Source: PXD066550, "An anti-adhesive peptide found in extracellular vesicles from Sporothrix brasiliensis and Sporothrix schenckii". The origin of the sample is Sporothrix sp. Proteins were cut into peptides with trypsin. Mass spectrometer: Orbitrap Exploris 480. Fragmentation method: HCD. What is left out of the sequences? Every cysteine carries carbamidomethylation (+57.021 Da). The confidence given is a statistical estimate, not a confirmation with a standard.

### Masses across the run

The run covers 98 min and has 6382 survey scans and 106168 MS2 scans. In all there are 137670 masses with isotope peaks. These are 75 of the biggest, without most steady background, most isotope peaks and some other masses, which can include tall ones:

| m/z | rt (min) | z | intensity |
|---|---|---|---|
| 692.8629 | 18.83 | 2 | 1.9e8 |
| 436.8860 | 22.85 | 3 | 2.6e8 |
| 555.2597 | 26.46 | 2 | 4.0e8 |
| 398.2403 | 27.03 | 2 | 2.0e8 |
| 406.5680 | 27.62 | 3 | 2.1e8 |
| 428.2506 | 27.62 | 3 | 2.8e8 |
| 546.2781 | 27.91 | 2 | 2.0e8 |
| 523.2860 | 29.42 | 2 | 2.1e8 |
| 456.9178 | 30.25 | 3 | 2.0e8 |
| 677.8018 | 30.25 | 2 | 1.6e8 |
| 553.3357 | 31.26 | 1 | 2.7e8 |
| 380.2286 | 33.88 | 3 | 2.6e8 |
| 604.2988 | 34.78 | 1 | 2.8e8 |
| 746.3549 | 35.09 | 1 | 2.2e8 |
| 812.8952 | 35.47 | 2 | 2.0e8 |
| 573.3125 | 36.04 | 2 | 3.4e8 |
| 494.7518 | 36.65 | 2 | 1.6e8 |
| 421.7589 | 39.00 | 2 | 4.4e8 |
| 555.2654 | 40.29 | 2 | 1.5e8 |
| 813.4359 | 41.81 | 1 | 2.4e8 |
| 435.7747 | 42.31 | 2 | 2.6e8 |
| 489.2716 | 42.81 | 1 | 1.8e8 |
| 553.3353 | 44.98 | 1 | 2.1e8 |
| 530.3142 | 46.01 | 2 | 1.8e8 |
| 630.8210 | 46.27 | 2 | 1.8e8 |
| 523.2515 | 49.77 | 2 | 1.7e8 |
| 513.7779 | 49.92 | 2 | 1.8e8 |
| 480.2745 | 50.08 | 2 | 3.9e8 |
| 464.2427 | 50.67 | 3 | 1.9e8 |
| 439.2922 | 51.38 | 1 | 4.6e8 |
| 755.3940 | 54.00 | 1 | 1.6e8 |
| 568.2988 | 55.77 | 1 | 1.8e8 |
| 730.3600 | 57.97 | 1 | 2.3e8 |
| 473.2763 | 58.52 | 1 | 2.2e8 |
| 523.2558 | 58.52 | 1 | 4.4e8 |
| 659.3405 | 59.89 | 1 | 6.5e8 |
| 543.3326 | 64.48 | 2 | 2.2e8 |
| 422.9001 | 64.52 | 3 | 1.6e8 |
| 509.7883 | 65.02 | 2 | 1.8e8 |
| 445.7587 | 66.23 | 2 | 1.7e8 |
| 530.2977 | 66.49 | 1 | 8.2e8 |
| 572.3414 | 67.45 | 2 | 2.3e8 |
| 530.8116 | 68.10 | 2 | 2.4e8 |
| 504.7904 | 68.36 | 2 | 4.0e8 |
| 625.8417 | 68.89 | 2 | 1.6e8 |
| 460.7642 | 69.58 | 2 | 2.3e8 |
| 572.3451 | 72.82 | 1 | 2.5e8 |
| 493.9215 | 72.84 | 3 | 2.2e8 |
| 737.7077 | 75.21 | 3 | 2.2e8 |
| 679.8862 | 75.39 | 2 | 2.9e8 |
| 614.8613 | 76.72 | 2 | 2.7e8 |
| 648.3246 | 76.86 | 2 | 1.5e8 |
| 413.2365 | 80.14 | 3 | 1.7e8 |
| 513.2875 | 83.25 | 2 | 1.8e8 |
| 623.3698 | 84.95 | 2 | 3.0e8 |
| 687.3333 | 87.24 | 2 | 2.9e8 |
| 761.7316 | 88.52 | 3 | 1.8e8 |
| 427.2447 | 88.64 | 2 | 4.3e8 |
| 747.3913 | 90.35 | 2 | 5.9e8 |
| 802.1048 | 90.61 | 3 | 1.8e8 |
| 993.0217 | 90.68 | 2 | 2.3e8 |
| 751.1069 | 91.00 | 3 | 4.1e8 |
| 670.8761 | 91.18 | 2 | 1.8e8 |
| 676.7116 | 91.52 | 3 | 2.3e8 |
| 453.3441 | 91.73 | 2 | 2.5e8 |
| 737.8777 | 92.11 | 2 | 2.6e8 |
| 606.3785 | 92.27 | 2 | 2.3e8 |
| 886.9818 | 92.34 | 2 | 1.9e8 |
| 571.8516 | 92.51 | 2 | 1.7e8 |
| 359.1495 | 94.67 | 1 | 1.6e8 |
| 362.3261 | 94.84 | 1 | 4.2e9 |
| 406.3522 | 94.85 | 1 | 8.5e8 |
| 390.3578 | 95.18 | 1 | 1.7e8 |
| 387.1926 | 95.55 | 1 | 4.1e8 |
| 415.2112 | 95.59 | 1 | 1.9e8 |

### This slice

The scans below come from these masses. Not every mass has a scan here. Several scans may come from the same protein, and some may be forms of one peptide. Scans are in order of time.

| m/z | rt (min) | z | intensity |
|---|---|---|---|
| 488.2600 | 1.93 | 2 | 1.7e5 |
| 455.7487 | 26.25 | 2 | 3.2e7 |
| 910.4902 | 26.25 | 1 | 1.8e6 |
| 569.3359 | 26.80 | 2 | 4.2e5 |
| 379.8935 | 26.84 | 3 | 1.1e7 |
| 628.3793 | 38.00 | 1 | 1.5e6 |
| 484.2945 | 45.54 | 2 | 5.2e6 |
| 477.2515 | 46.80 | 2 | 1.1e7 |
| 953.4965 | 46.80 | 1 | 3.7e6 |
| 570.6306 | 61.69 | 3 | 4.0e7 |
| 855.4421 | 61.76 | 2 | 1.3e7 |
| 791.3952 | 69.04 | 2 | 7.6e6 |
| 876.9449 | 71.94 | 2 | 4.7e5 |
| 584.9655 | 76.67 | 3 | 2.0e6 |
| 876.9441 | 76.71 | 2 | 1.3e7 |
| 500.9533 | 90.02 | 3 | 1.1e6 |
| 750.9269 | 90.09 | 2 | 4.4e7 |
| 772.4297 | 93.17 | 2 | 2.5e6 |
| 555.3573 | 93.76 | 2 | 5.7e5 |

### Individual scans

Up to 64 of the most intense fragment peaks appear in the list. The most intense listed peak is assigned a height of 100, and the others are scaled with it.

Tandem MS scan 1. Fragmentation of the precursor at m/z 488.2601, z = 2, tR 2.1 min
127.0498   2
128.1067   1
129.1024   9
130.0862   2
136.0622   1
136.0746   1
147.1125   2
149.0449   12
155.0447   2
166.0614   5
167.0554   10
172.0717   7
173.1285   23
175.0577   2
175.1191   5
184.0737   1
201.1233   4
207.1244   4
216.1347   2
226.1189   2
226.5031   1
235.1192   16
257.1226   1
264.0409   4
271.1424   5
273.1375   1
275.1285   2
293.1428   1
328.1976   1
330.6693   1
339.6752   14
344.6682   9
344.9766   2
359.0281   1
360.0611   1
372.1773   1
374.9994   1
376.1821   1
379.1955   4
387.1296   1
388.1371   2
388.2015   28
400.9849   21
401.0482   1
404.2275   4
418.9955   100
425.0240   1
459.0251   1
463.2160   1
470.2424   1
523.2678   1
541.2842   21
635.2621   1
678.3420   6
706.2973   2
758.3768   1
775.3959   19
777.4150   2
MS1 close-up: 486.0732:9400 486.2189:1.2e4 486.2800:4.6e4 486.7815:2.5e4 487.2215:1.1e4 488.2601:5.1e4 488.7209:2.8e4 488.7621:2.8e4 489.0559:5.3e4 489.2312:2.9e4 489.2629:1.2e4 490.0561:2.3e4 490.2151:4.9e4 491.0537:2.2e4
Candidate: TVPHHTQR, probability 80%
Interpreted peaks: a2 173.1285, y1 175.1191, b2 201.1233, y4(2+) 271.1424, y5-H2O(2+) 330.6693, y5(2+) 339.6752, int(PHH) 372.1773, y6-H2O(2+) 379.1955, y6(2+) 388.2015, y3 404.2275, y4 541.2842, y5 678.3420, y6-NH3 758.3768, y6 775.3959

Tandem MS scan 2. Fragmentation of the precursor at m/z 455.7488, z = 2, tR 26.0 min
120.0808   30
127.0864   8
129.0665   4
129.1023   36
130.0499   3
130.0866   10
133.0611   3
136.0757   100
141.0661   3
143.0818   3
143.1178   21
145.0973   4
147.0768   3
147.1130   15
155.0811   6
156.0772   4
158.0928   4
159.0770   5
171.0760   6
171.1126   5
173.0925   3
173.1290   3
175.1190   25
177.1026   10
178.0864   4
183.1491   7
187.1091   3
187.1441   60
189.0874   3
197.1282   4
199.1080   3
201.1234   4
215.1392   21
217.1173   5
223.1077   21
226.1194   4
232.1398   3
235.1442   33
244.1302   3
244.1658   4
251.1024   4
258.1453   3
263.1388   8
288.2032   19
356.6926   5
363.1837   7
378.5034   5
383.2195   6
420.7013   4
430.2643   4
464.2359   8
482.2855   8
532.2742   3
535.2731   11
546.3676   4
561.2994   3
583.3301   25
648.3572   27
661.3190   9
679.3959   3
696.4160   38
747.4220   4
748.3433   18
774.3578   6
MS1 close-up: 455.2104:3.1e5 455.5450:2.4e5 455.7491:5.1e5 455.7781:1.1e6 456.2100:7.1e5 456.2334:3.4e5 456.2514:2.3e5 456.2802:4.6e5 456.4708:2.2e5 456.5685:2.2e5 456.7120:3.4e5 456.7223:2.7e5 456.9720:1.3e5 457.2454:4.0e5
Candidate: YVIATSEK, probability 99%
Interpreted peaks: y1-H2O 129.1023, y1-NH3 130.0866, imm Y 136.0757, y1 147.1130, a2 235.1442, y2-H2O 258.1453, b2 263.1388, y3 363.1837, y4 464.2359, y5 535.2731, y6 648.3572, y7 747.4220

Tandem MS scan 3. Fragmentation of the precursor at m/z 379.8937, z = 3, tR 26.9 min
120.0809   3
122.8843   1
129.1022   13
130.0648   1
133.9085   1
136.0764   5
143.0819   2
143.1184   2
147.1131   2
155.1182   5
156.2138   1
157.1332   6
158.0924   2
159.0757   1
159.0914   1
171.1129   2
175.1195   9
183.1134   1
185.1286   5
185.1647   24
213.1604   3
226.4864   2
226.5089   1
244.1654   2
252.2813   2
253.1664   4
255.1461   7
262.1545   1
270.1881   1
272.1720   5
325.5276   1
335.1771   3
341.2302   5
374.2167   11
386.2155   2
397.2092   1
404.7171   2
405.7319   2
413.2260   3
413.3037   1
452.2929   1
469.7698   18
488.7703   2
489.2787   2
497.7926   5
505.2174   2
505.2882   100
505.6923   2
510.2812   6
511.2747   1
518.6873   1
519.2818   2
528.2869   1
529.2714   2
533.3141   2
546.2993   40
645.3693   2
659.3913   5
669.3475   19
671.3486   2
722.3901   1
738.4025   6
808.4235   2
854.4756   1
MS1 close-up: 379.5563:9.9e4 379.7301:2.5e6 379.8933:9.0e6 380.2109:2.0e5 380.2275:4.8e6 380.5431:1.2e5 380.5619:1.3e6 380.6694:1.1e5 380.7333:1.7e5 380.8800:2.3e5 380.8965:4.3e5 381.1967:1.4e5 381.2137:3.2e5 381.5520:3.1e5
Candidate: KAIRPWNPR, probability 99%
Interpreted peaks: int(AI-CO) 157.1332, y1-NH3 158.0924, imm W 159.0914, y1 175.1195, b2-NH3 183.1134, int(AI) 185.1286, y2-NH3 255.1461, y2 272.1720, y5(2+) 335.1771, int(AIR) 341.2302, precursor-NH3(3+) 374.2167, y3 386.2155, y6-NH3(2+) 404.7171, y6(2+) 413.2260, y7(2+) 469.7698, y8(2+) 505.2882, y5 669.3475, y6-NH3 808.4235

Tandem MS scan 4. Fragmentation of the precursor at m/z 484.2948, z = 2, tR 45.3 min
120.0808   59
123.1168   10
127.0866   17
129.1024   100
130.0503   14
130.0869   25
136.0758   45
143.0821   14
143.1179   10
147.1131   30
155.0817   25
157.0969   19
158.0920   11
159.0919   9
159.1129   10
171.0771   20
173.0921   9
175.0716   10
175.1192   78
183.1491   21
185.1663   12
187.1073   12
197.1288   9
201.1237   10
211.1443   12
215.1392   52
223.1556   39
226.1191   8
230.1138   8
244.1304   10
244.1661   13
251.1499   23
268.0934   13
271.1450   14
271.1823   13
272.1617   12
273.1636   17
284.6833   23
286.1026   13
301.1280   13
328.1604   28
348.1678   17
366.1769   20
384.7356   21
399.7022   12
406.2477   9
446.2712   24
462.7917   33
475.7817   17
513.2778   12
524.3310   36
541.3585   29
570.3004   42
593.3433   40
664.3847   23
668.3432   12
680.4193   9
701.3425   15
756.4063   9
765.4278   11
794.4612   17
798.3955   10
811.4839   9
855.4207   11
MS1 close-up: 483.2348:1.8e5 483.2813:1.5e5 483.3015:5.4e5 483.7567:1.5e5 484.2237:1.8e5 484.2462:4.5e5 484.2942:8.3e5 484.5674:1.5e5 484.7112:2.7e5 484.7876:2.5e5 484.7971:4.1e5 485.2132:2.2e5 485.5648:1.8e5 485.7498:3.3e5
Candidate: (+43.01)-INGVPLRR, probability 90%
Interpreted peaks: a1 129.1024, b1 157.0969, y1-NH3 158.0920, y1 175.1192, b2 271.1450, y4(2+) 271.1823, b3 328.1604, y7(2+) 406.2477, precursor-NH3(2+) 475.7817, y4-NH3 524.3310, y4 541.3585, y6-NH3 680.4193, y7-NH3 794.4612, y7 811.4839

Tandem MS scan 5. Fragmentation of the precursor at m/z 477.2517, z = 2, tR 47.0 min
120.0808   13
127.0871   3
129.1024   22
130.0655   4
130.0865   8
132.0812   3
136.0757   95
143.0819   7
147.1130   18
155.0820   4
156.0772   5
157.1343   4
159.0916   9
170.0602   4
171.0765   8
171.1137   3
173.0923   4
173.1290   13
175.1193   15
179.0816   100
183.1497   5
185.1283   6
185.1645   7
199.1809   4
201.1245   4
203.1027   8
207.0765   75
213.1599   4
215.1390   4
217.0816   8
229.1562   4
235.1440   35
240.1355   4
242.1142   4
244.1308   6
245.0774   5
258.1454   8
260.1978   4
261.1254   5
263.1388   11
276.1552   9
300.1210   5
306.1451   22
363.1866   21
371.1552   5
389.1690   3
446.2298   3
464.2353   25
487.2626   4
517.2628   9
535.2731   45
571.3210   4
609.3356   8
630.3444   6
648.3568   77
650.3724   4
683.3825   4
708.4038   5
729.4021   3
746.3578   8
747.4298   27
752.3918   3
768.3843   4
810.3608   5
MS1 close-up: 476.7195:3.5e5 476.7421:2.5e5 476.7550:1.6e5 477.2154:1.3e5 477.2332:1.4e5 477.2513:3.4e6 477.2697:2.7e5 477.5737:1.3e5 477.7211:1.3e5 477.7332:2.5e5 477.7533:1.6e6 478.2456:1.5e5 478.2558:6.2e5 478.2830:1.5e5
Against scan 2, the neutral mass is about 43.01 Da heavier. The peaks in common include that scan's y1, y3, y4, y5, y6 and y7. Moved by the same mass: scan 2's b2 to 306.1451.
Candidate: (+43.01)-YVIATSEK, probability 90%
Interpreted peaks: y1-H2O 129.1024, y1-NH3 130.0865, imm Y 136.0757, y1 147.1130, int(AT-H2O) 155.0820, int(IA-CO) 157.1343, int(AT) 173.0923, a1 179.0816, int(IA) 185.1283, int(VI-CO) 185.1645, b1 207.0765, int(VI) 213.1599, int(SE) 217.0816, y2-H2O 258.1454, y2 276.1552, b2 306.1451, y3 363.1866, int(ATSE) 389.1690, y4-H2O 446.2298, y4 464.2353, y5-H2O 517.2628, y5 535.2731, y6-H2O 630.3444, y6 648.3568, y7 747.4298

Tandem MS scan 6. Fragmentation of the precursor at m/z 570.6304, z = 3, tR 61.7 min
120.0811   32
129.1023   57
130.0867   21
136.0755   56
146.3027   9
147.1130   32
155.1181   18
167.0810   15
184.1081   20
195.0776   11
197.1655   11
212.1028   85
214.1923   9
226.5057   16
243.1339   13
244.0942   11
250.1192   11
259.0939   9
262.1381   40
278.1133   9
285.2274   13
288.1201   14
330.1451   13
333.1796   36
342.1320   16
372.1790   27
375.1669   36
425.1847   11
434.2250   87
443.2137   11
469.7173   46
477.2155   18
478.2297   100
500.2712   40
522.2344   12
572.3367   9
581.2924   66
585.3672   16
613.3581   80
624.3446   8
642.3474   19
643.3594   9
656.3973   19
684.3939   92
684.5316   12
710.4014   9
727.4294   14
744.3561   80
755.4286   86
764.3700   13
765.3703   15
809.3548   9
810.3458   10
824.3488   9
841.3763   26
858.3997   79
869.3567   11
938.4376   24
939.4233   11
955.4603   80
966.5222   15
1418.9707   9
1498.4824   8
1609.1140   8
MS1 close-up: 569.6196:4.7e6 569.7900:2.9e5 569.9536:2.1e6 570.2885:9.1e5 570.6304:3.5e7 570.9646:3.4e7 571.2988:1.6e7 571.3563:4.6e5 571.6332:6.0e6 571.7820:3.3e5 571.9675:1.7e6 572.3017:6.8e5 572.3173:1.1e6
Candidate: KIEEIAAPNYFTADK, probability 99%
Interpreted peaks: imm F 120.0811, y1-H2O 129.1023, y1-NH3 130.0867, imm Y 136.0755, y1 147.1130, int(PN-CO) 184.1081, int(PN) 212.1028, a2 214.1923, int(IE) 243.1339, int(NY-CO) 250.1192, int(EE) 259.0939, y2 262.1381, int(NY) 278.1133, int(TAD) 288.1201, y3 333.1796, int(IEE) 372.1790, int(PNY) 375.1669, int(NYF) 425.1847, y4 434.2250, int(EEIA) 443.2137, y8-NH3(2+) 469.7173, y8(2+) 478.2297, b4 500.2712, int(PNYF) 522.2344, y5 581.2924, b5 613.3581, a6 656.3973, b6 684.3939, y6 744.3561, b7 755.4286, y7-NH3 841.3763, y7 858.3997, y8 955.4603, b9 966.5222

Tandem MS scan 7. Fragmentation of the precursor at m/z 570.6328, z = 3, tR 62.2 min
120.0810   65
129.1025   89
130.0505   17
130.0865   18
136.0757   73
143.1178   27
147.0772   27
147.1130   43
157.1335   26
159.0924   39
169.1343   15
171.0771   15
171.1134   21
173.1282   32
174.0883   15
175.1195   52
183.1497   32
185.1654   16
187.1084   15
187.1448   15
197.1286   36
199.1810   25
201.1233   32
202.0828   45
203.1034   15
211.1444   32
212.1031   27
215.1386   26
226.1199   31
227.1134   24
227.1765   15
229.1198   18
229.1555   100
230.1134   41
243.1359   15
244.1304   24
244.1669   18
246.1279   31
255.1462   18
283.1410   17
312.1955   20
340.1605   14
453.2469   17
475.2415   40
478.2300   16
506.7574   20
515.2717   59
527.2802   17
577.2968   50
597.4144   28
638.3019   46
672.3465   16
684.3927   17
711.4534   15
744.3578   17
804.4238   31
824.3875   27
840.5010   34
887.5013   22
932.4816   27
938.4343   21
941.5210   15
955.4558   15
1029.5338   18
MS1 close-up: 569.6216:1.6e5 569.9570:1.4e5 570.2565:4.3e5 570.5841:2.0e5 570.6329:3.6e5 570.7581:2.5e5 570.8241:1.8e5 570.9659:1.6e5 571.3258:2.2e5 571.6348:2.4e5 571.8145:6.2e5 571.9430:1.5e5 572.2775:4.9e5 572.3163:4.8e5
Same precursor as scan 6. Shared peaks include that scan's b6, y1, y6, y8 and y8(2+).
Candidate: KIEEIAAPNYFTADK, probability 90%
Interpreted peaks: imm F 120.0810, y1-H2O 129.1025, y1-NH3 130.0865, imm Y 136.0757, y1 147.1130, y2-H2O 244.1304, y8(2+) 478.2300, b6 684.3927, y6 744.3578, y8-NH3 938.4343, y8 955.4558

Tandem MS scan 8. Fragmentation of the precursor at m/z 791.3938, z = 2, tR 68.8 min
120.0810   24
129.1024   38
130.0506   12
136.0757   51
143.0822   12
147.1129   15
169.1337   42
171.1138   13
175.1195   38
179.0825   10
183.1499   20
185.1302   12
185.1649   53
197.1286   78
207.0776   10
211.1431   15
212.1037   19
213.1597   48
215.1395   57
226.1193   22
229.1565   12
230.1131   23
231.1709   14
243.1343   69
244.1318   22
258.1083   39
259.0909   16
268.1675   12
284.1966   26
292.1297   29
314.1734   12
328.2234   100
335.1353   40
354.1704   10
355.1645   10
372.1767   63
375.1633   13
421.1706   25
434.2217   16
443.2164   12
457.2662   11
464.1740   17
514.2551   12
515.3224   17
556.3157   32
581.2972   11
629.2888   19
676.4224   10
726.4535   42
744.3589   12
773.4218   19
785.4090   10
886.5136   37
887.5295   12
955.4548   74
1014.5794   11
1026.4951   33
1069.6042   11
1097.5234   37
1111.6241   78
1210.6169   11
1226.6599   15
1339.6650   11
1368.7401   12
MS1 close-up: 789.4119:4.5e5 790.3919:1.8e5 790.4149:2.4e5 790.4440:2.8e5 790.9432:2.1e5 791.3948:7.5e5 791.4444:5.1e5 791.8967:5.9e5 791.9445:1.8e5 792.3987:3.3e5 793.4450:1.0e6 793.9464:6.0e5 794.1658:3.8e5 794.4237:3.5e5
Compared with scan 6, the neutral mass is about 128.10 Da lighter. Shared peaks include that scan's y1, y4, y5, y6 and y8. Shifted by that mass: scan 6's b4 to 372.1767 (b3 here).
Candidate: IEEIAAPNYFTADK, probability 99%
Interpreted peaks: imm F 120.0810, y1-H2O 129.1024, imm Y 136.0757, y1 147.1129, a2 215.1395, b2 243.1343, y2-H2O 244.1318, int(EIA) 314.1734, b3-H2O 354.1704, b3 372.1767, y4 434.2217, int(EEIA) 443.2164, y5 581.2972, y6 744.3589, y8 955.4548, y9 1026.4951, y10 1097.5234, y11 1210.6169, y12 1339.6650

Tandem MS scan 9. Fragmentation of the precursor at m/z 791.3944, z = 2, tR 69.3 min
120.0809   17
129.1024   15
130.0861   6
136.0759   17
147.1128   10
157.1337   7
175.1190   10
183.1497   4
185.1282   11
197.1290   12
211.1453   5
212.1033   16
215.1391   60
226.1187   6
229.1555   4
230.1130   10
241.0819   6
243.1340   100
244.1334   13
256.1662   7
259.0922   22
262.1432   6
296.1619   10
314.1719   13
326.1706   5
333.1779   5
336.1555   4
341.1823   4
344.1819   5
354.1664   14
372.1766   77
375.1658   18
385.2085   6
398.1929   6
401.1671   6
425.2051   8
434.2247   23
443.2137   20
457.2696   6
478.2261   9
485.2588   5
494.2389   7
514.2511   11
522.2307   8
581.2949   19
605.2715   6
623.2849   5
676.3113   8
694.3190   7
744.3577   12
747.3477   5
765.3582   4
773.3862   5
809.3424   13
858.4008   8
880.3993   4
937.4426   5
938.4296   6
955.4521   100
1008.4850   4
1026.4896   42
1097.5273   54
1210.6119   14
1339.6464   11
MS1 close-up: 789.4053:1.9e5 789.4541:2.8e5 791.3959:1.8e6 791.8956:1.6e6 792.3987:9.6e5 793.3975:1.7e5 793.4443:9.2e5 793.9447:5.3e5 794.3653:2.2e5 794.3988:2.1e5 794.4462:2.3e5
The same precursor as scan 8. Recurring here: that scan's y4, y5, y6, y8, y9, y10, y11 and y12.
Candidate: IEEIAAPNYFTADK, probability 99%
Interpreted peaks: imm F 120.0809, y1-H2O 129.1024, y1-NH3 130.0861, imm Y 136.0759, y1 147.1128, int(IA-CO) 157.1337, int(IA) 185.1282, int(PN) 212.1033, a2 215.1391, int(EE-H2O) 241.0819, b2 243.1340, int(IAA) 256.1662, int(EE) 259.0922, y2 262.1432, int(EIA-H2O) 296.1619, int(EIA) 314.1719, y3 333.1779, a3 344.1819, b3-H2O 354.1664, b3 372.1766, int(PNY) 375.1658, int(EIAA) 385.2085, y4 434.2247, int(EEIA) 443.2137, a4 457.2696, y8(2+) 478.2261, b4 485.2588, y5 581.2949, int(PNYFT) 623.2849, int(PNYFTA) 694.3190, y6 744.3577, y7 858.4008, y8-H2O 937.4426, y8-NH3 938.4296, y8 955.4521, y9-H2O 1008.4850, y9 1026.4896, y10 1097.5273, y11 1210.6119, y12 1339.6464

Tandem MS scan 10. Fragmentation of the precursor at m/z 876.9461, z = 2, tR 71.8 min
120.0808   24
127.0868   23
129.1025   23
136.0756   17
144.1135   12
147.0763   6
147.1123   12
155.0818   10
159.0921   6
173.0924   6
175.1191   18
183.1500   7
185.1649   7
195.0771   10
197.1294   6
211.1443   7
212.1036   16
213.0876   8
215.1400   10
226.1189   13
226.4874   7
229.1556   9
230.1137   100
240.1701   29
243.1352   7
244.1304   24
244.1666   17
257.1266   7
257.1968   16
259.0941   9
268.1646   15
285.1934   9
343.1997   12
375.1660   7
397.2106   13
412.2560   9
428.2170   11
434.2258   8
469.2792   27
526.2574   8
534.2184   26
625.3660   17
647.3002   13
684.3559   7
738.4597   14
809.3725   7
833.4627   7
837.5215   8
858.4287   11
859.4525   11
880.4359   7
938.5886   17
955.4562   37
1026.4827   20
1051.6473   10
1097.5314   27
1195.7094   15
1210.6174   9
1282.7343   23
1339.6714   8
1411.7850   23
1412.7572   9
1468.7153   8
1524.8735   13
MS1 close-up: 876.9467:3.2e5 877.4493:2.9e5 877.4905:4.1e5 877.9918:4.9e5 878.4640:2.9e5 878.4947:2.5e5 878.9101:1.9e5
Against scan 6, the neutral mass is about 43.01 Da heavier. Shared peaks include scan 6's y1, y4 and y8.
Candidate: (+43.01)-KIEEIAAPNYFTADK, probability 60%; or K(+43.01)IEEIAAPNYFTADK, probability 25%
These differ only in where the modification sits.
Interpreted peaks, assuming the first: imm F 120.0808, y1-H2O 129.1025, imm Y 136.0756, a1 144.1135, y1 147.1123, y2-H2O 244.1304, a2 257.1968, b2-NH3 268.1646, b2 285.1934, int(PNY) 375.1660, b3-NH3 397.2106, y4 434.2258, b4-NH3 526.2574, y8 955.4562, y9 1026.4827, y10 1097.5314, y11 1210.6174, y12 1339.6714, y13 1468.7153

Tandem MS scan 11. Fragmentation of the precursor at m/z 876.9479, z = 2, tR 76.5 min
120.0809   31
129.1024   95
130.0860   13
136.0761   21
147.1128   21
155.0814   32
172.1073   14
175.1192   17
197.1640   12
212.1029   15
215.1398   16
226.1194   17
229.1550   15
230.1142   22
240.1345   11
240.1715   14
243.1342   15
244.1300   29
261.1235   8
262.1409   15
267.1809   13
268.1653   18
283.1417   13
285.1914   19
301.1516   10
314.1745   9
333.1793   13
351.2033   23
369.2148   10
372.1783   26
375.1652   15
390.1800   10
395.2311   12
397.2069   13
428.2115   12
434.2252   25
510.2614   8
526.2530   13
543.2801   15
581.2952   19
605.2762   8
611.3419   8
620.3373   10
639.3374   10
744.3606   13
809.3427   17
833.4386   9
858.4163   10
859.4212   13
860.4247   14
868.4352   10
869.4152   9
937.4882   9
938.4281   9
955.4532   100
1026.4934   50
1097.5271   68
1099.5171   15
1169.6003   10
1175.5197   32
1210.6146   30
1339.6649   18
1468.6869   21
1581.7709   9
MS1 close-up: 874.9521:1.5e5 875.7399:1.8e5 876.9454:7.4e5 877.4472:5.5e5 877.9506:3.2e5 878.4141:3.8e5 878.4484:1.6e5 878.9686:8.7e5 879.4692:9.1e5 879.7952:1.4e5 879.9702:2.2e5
Relative to scan 7, the neutral mass is about 43.00 Da heavier. Recurring here: that scan's y1, y6 and y8.
Candidate: (+43.01)-KIEEIAAPNYFTADK, probability 90%
Interpreted peaks: imm F 120.0809, y1-H2O 129.1024, y1-NH3 130.0860, imm Y 136.0761, y1 147.1128, b1 172.1073, int(PN) 212.1029, int(IE-CO) 215.1398, int(AAP) 240.1345, int(IE) 243.1342, y2-H2O 244.1300, y2 262.1409, b2-H2O 267.1809, b2-NH3 268.1653, int(APN) 283.1417, b2 285.1914, int(EIA) 314.1745, y3 333.1793, int(IEE) 372.1783, int(PNY) 375.1652, b3-NH3 397.2069, y4 434.2252, b4-NH3 526.2530, b4 543.2801, y5 581.2952, b5-NH3 639.3374, y6 744.3606, y7 858.4163, precursor-NH3(2+) 868.4352, y8-NH3 938.4281, y8 955.4532, y9 1026.4934, y10 1097.5271, y11 1210.6146, y12 1339.6649, y13 1468.6869, y14 1581.7709

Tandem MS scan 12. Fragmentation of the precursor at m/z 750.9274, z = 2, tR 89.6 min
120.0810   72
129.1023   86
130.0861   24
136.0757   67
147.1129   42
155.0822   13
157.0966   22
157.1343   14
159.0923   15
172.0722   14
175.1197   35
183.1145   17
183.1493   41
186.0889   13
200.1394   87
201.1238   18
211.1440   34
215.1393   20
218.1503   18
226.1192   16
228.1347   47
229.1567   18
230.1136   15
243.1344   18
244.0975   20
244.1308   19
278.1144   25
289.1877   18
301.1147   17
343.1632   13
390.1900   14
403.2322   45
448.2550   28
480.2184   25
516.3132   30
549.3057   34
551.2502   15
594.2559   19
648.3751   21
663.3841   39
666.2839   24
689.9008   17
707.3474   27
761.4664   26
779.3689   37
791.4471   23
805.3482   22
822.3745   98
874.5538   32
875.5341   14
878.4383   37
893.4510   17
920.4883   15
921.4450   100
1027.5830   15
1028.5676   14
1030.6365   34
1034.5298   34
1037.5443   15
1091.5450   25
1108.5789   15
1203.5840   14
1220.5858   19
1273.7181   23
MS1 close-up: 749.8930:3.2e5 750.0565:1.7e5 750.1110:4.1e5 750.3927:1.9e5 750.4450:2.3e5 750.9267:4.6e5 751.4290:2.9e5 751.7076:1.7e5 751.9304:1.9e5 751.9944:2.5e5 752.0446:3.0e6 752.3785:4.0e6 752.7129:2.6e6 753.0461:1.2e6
Candidate: NLDQGVLLVTGPFK, probability 99%
Interpreted peaks: imm F 120.0810, y1-H2O 129.1023, y1-NH3 130.0861, y1 147.1129, a2 200.1394, b2 228.1347, int(DQG) 301.1147, b3 343.1632, y4 448.2550, y5 549.3057, y6 648.3751, y7 761.4664, y8 874.5538, y10 1030.6365, y12 1273.7181

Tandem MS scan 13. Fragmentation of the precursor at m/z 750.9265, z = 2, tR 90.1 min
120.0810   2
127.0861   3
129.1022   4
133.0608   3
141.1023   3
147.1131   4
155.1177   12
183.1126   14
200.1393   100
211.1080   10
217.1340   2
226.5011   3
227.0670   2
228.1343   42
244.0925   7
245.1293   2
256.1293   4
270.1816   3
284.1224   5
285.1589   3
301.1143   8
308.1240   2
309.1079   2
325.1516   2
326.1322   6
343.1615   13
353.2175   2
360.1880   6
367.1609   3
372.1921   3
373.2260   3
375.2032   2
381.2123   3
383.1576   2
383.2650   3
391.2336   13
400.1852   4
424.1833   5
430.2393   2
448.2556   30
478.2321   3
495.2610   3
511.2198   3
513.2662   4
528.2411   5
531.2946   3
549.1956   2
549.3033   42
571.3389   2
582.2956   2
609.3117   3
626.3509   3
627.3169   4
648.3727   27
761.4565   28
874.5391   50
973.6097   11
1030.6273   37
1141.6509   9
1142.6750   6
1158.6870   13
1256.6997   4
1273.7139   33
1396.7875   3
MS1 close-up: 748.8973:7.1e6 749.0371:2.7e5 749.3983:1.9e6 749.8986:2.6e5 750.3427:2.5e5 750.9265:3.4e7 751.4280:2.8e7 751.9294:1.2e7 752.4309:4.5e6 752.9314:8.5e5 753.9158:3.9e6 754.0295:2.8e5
The same precursor as scan 12. The peaks in common include scan 12's y1, y4, y5, y6, y7, y8, y10 and y12.
Candidate: NLDQGVLLVTGPFK, probability 99%
Interpreted peaks: imm F 120.0810, y1-H2O 129.1022, y1 147.1131, a2 200.1393, b2-NH3 211.1080, int(PF-CO) 217.1340, b2 228.1343, int(DQ) 244.0925, int(PF) 245.1293, int(TGP) 256.1293, int(GVL) 270.1816, int(DQG) 301.1143, b3-H2O 325.1516, b3-NH3 326.1322, b3 343.1615, y3-H2O 373.2260, int(GVLL) 383.2650, y3 391.2336, int(DQGV) 400.1852, y4 448.2556, b5-NH3 511.2198, b5 528.2411, y5-H2O 531.2946, y5 549.3033, y11-NH3(2+) 571.3389, y6 648.3727, y7 761.4565, y8 874.5391, y9 973.6097, y10 1030.6273, y11 1158.6870, y12-NH3 1256.6997, y12 1273.7139

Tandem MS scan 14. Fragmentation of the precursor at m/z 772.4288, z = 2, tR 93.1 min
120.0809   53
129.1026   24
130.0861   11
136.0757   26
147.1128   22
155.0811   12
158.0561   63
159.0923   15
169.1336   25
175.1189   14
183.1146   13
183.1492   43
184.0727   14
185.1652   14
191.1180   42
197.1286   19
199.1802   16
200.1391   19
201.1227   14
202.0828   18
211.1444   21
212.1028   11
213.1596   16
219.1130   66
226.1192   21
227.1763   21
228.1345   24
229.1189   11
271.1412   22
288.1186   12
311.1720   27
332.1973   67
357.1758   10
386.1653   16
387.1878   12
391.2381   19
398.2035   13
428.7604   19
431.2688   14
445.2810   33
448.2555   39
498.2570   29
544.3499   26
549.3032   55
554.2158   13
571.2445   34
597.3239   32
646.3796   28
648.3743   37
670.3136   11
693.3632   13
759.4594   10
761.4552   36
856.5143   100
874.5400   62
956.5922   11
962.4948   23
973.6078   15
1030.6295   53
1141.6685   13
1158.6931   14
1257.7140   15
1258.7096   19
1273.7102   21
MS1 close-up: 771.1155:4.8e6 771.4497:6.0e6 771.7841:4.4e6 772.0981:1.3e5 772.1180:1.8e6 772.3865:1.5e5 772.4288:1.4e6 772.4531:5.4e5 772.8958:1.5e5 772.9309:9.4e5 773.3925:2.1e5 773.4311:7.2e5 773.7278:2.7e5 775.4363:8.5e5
Compared with scan 12, the neutral mass is about 43.00 Da heavier. Shared peaks include scan 12's y1, y4, y5, y6, y7, y8, y10 and y12. Shifted by that mass: scan 12's b2 to 271.1412, b3 to 386.1653.
Candidate: (+43.01)-NLDQGVLLVTGPFK, probability 85%
Interpreted peaks: imm F 120.0809, y1-H2O 129.1026, y1-NH3 130.0861, y1 147.1128, int(GP) 155.0811, b1 158.0561, int(VT-H2O) 183.1146, int(VL-CO) 185.1652, int(LL-CO) 199.1802, int(VT) 201.1227, int(VL) 213.1596, int(LL) 227.1763, int(LD) 229.1189, b2 271.1412, int(LDQ) 357.1758, b3 386.1653, y3 391.2381, y4 448.2555, y5 549.3032, b5-NH3 554.2158, b5 571.2445, y6 648.3743, b6 670.3136, y7 761.4552, y8 874.5400, y9-NH3 956.5922, y9 973.6078, y10 1030.6295, y11-NH3 1141.6685, y11 1158.6931, y12 1273.7102

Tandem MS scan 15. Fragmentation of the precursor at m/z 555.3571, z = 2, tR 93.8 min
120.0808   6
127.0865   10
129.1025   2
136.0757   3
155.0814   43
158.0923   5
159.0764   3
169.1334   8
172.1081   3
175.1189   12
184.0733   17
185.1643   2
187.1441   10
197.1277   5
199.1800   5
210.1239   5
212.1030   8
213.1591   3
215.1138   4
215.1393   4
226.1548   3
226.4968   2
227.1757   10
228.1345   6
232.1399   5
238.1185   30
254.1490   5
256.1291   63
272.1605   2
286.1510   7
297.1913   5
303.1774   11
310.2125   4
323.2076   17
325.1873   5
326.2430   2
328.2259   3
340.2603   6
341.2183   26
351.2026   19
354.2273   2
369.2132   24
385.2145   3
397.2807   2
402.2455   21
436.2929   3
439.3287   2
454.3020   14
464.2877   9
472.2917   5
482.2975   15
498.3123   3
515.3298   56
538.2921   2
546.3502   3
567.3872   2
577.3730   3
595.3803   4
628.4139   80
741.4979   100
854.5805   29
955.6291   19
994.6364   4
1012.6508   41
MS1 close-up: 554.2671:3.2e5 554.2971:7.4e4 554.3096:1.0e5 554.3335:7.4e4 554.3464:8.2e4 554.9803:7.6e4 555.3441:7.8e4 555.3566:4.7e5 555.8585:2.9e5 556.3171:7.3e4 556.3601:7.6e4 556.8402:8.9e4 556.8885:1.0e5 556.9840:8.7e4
Candidate: PGTILILVAGR, probability 99%
Interpreted peaks: a2 127.0865, b2 155.0814, y1-NH3 158.0923, int(GT) 159.0764, y1 175.1189, int(LV-CO) 185.1643, int(TI-CO) 187.1441, int(TI-H2O) 197.1277, int(IL-CO) 199.1800, int(LV) 213.1591, y2-NH3 215.1138, int(TI) 215.1393, int(IL) 227.1757, a3 228.1345, y2 232.1399, b3-H2O 238.1185, int(GTI-H2O) 254.1490, b3 256.1291, int(GTI) 272.1605, y3-NH3 286.1510, y3 303.1774, int(TIL-H2O) 310.2125, int(ILV) 326.2430, int(TIL) 328.2259, int(ILI) 340.2603, a4 341.2183, b4-H2O 351.2026, b4 369.2132, int(ILVA) 397.2807, y4 402.2455, int(LILV) 439.3287, a5 454.3020, b5-H2O 464.2877, b5 482.2975, y5 515.3298, precursor-H2O(2+) 546.3502, a6 567.3872, b6-H2O 577.3730, b6 595.3803, y6 628.4139, y7 741.4979, y8 854.5805, y9 955.6291, y10-H2O 994.6364, y10 1012.6508

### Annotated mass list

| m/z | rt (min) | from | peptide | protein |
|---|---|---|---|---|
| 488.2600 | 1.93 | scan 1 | TVPHHTQR (uncertain) | RPL6, if the peptide is right |
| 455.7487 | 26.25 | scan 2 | YVIATSEK | RPL6 |
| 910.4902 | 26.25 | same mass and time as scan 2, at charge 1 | YVIATSEK | RPL6 |
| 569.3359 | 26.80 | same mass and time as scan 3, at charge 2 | KAIRPWNPR | RPL6 |
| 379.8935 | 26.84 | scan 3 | KAIRPWNPR | RPL6 |
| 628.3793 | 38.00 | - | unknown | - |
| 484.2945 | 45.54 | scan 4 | (+43.01)-INGVPLRR | RPL6 |
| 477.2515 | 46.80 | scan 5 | (+43.01)-YVIATSEK | RPL6 |
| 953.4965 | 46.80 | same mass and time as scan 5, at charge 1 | (+43.01)-YVIATSEK | RPL6 |
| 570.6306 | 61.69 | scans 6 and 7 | KIEEIAAPNYFTADK | RPL6 |
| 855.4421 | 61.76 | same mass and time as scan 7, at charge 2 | KIEEIAAPNYFTADK | RPL6 |
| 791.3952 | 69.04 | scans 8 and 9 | IEEIAAPNYFTADK | RPL6 |
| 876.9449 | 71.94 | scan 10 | (+43.01)-KIEEIAAPNYFTADK (site uncertain) | RPL6 |
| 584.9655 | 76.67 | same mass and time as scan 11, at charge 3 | (+43.01)-KIEEIAAPNYFTADK | RPL6 |
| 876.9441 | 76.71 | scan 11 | (+43.01)-KIEEIAAPNYFTADK | RPL6 |
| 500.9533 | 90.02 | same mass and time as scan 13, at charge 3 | NLDQGVLLVTGPFK | RPL6 |
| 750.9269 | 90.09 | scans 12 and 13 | NLDQGVLLVTGPFK | RPL6 |
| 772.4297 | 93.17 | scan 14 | (+43.01)-NLDQGVLLVTGPFK | RPL6 |
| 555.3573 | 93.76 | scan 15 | PGTILILVAGR | RPL6 |

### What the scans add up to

- Scans 2, 3, 4, 5, 6, 7, 8, 9, 10, 11, 12, 13, 14 and 15: 7 peptides of 60S ribosomal protein L6 (RPL6, A0ABP0D7L4, Sporothrix epigloea). These scans cover residues 42-50, 55-65, 76-97, 102-109 and 119-133 of its 201 residues. Scan 1 may belong here too.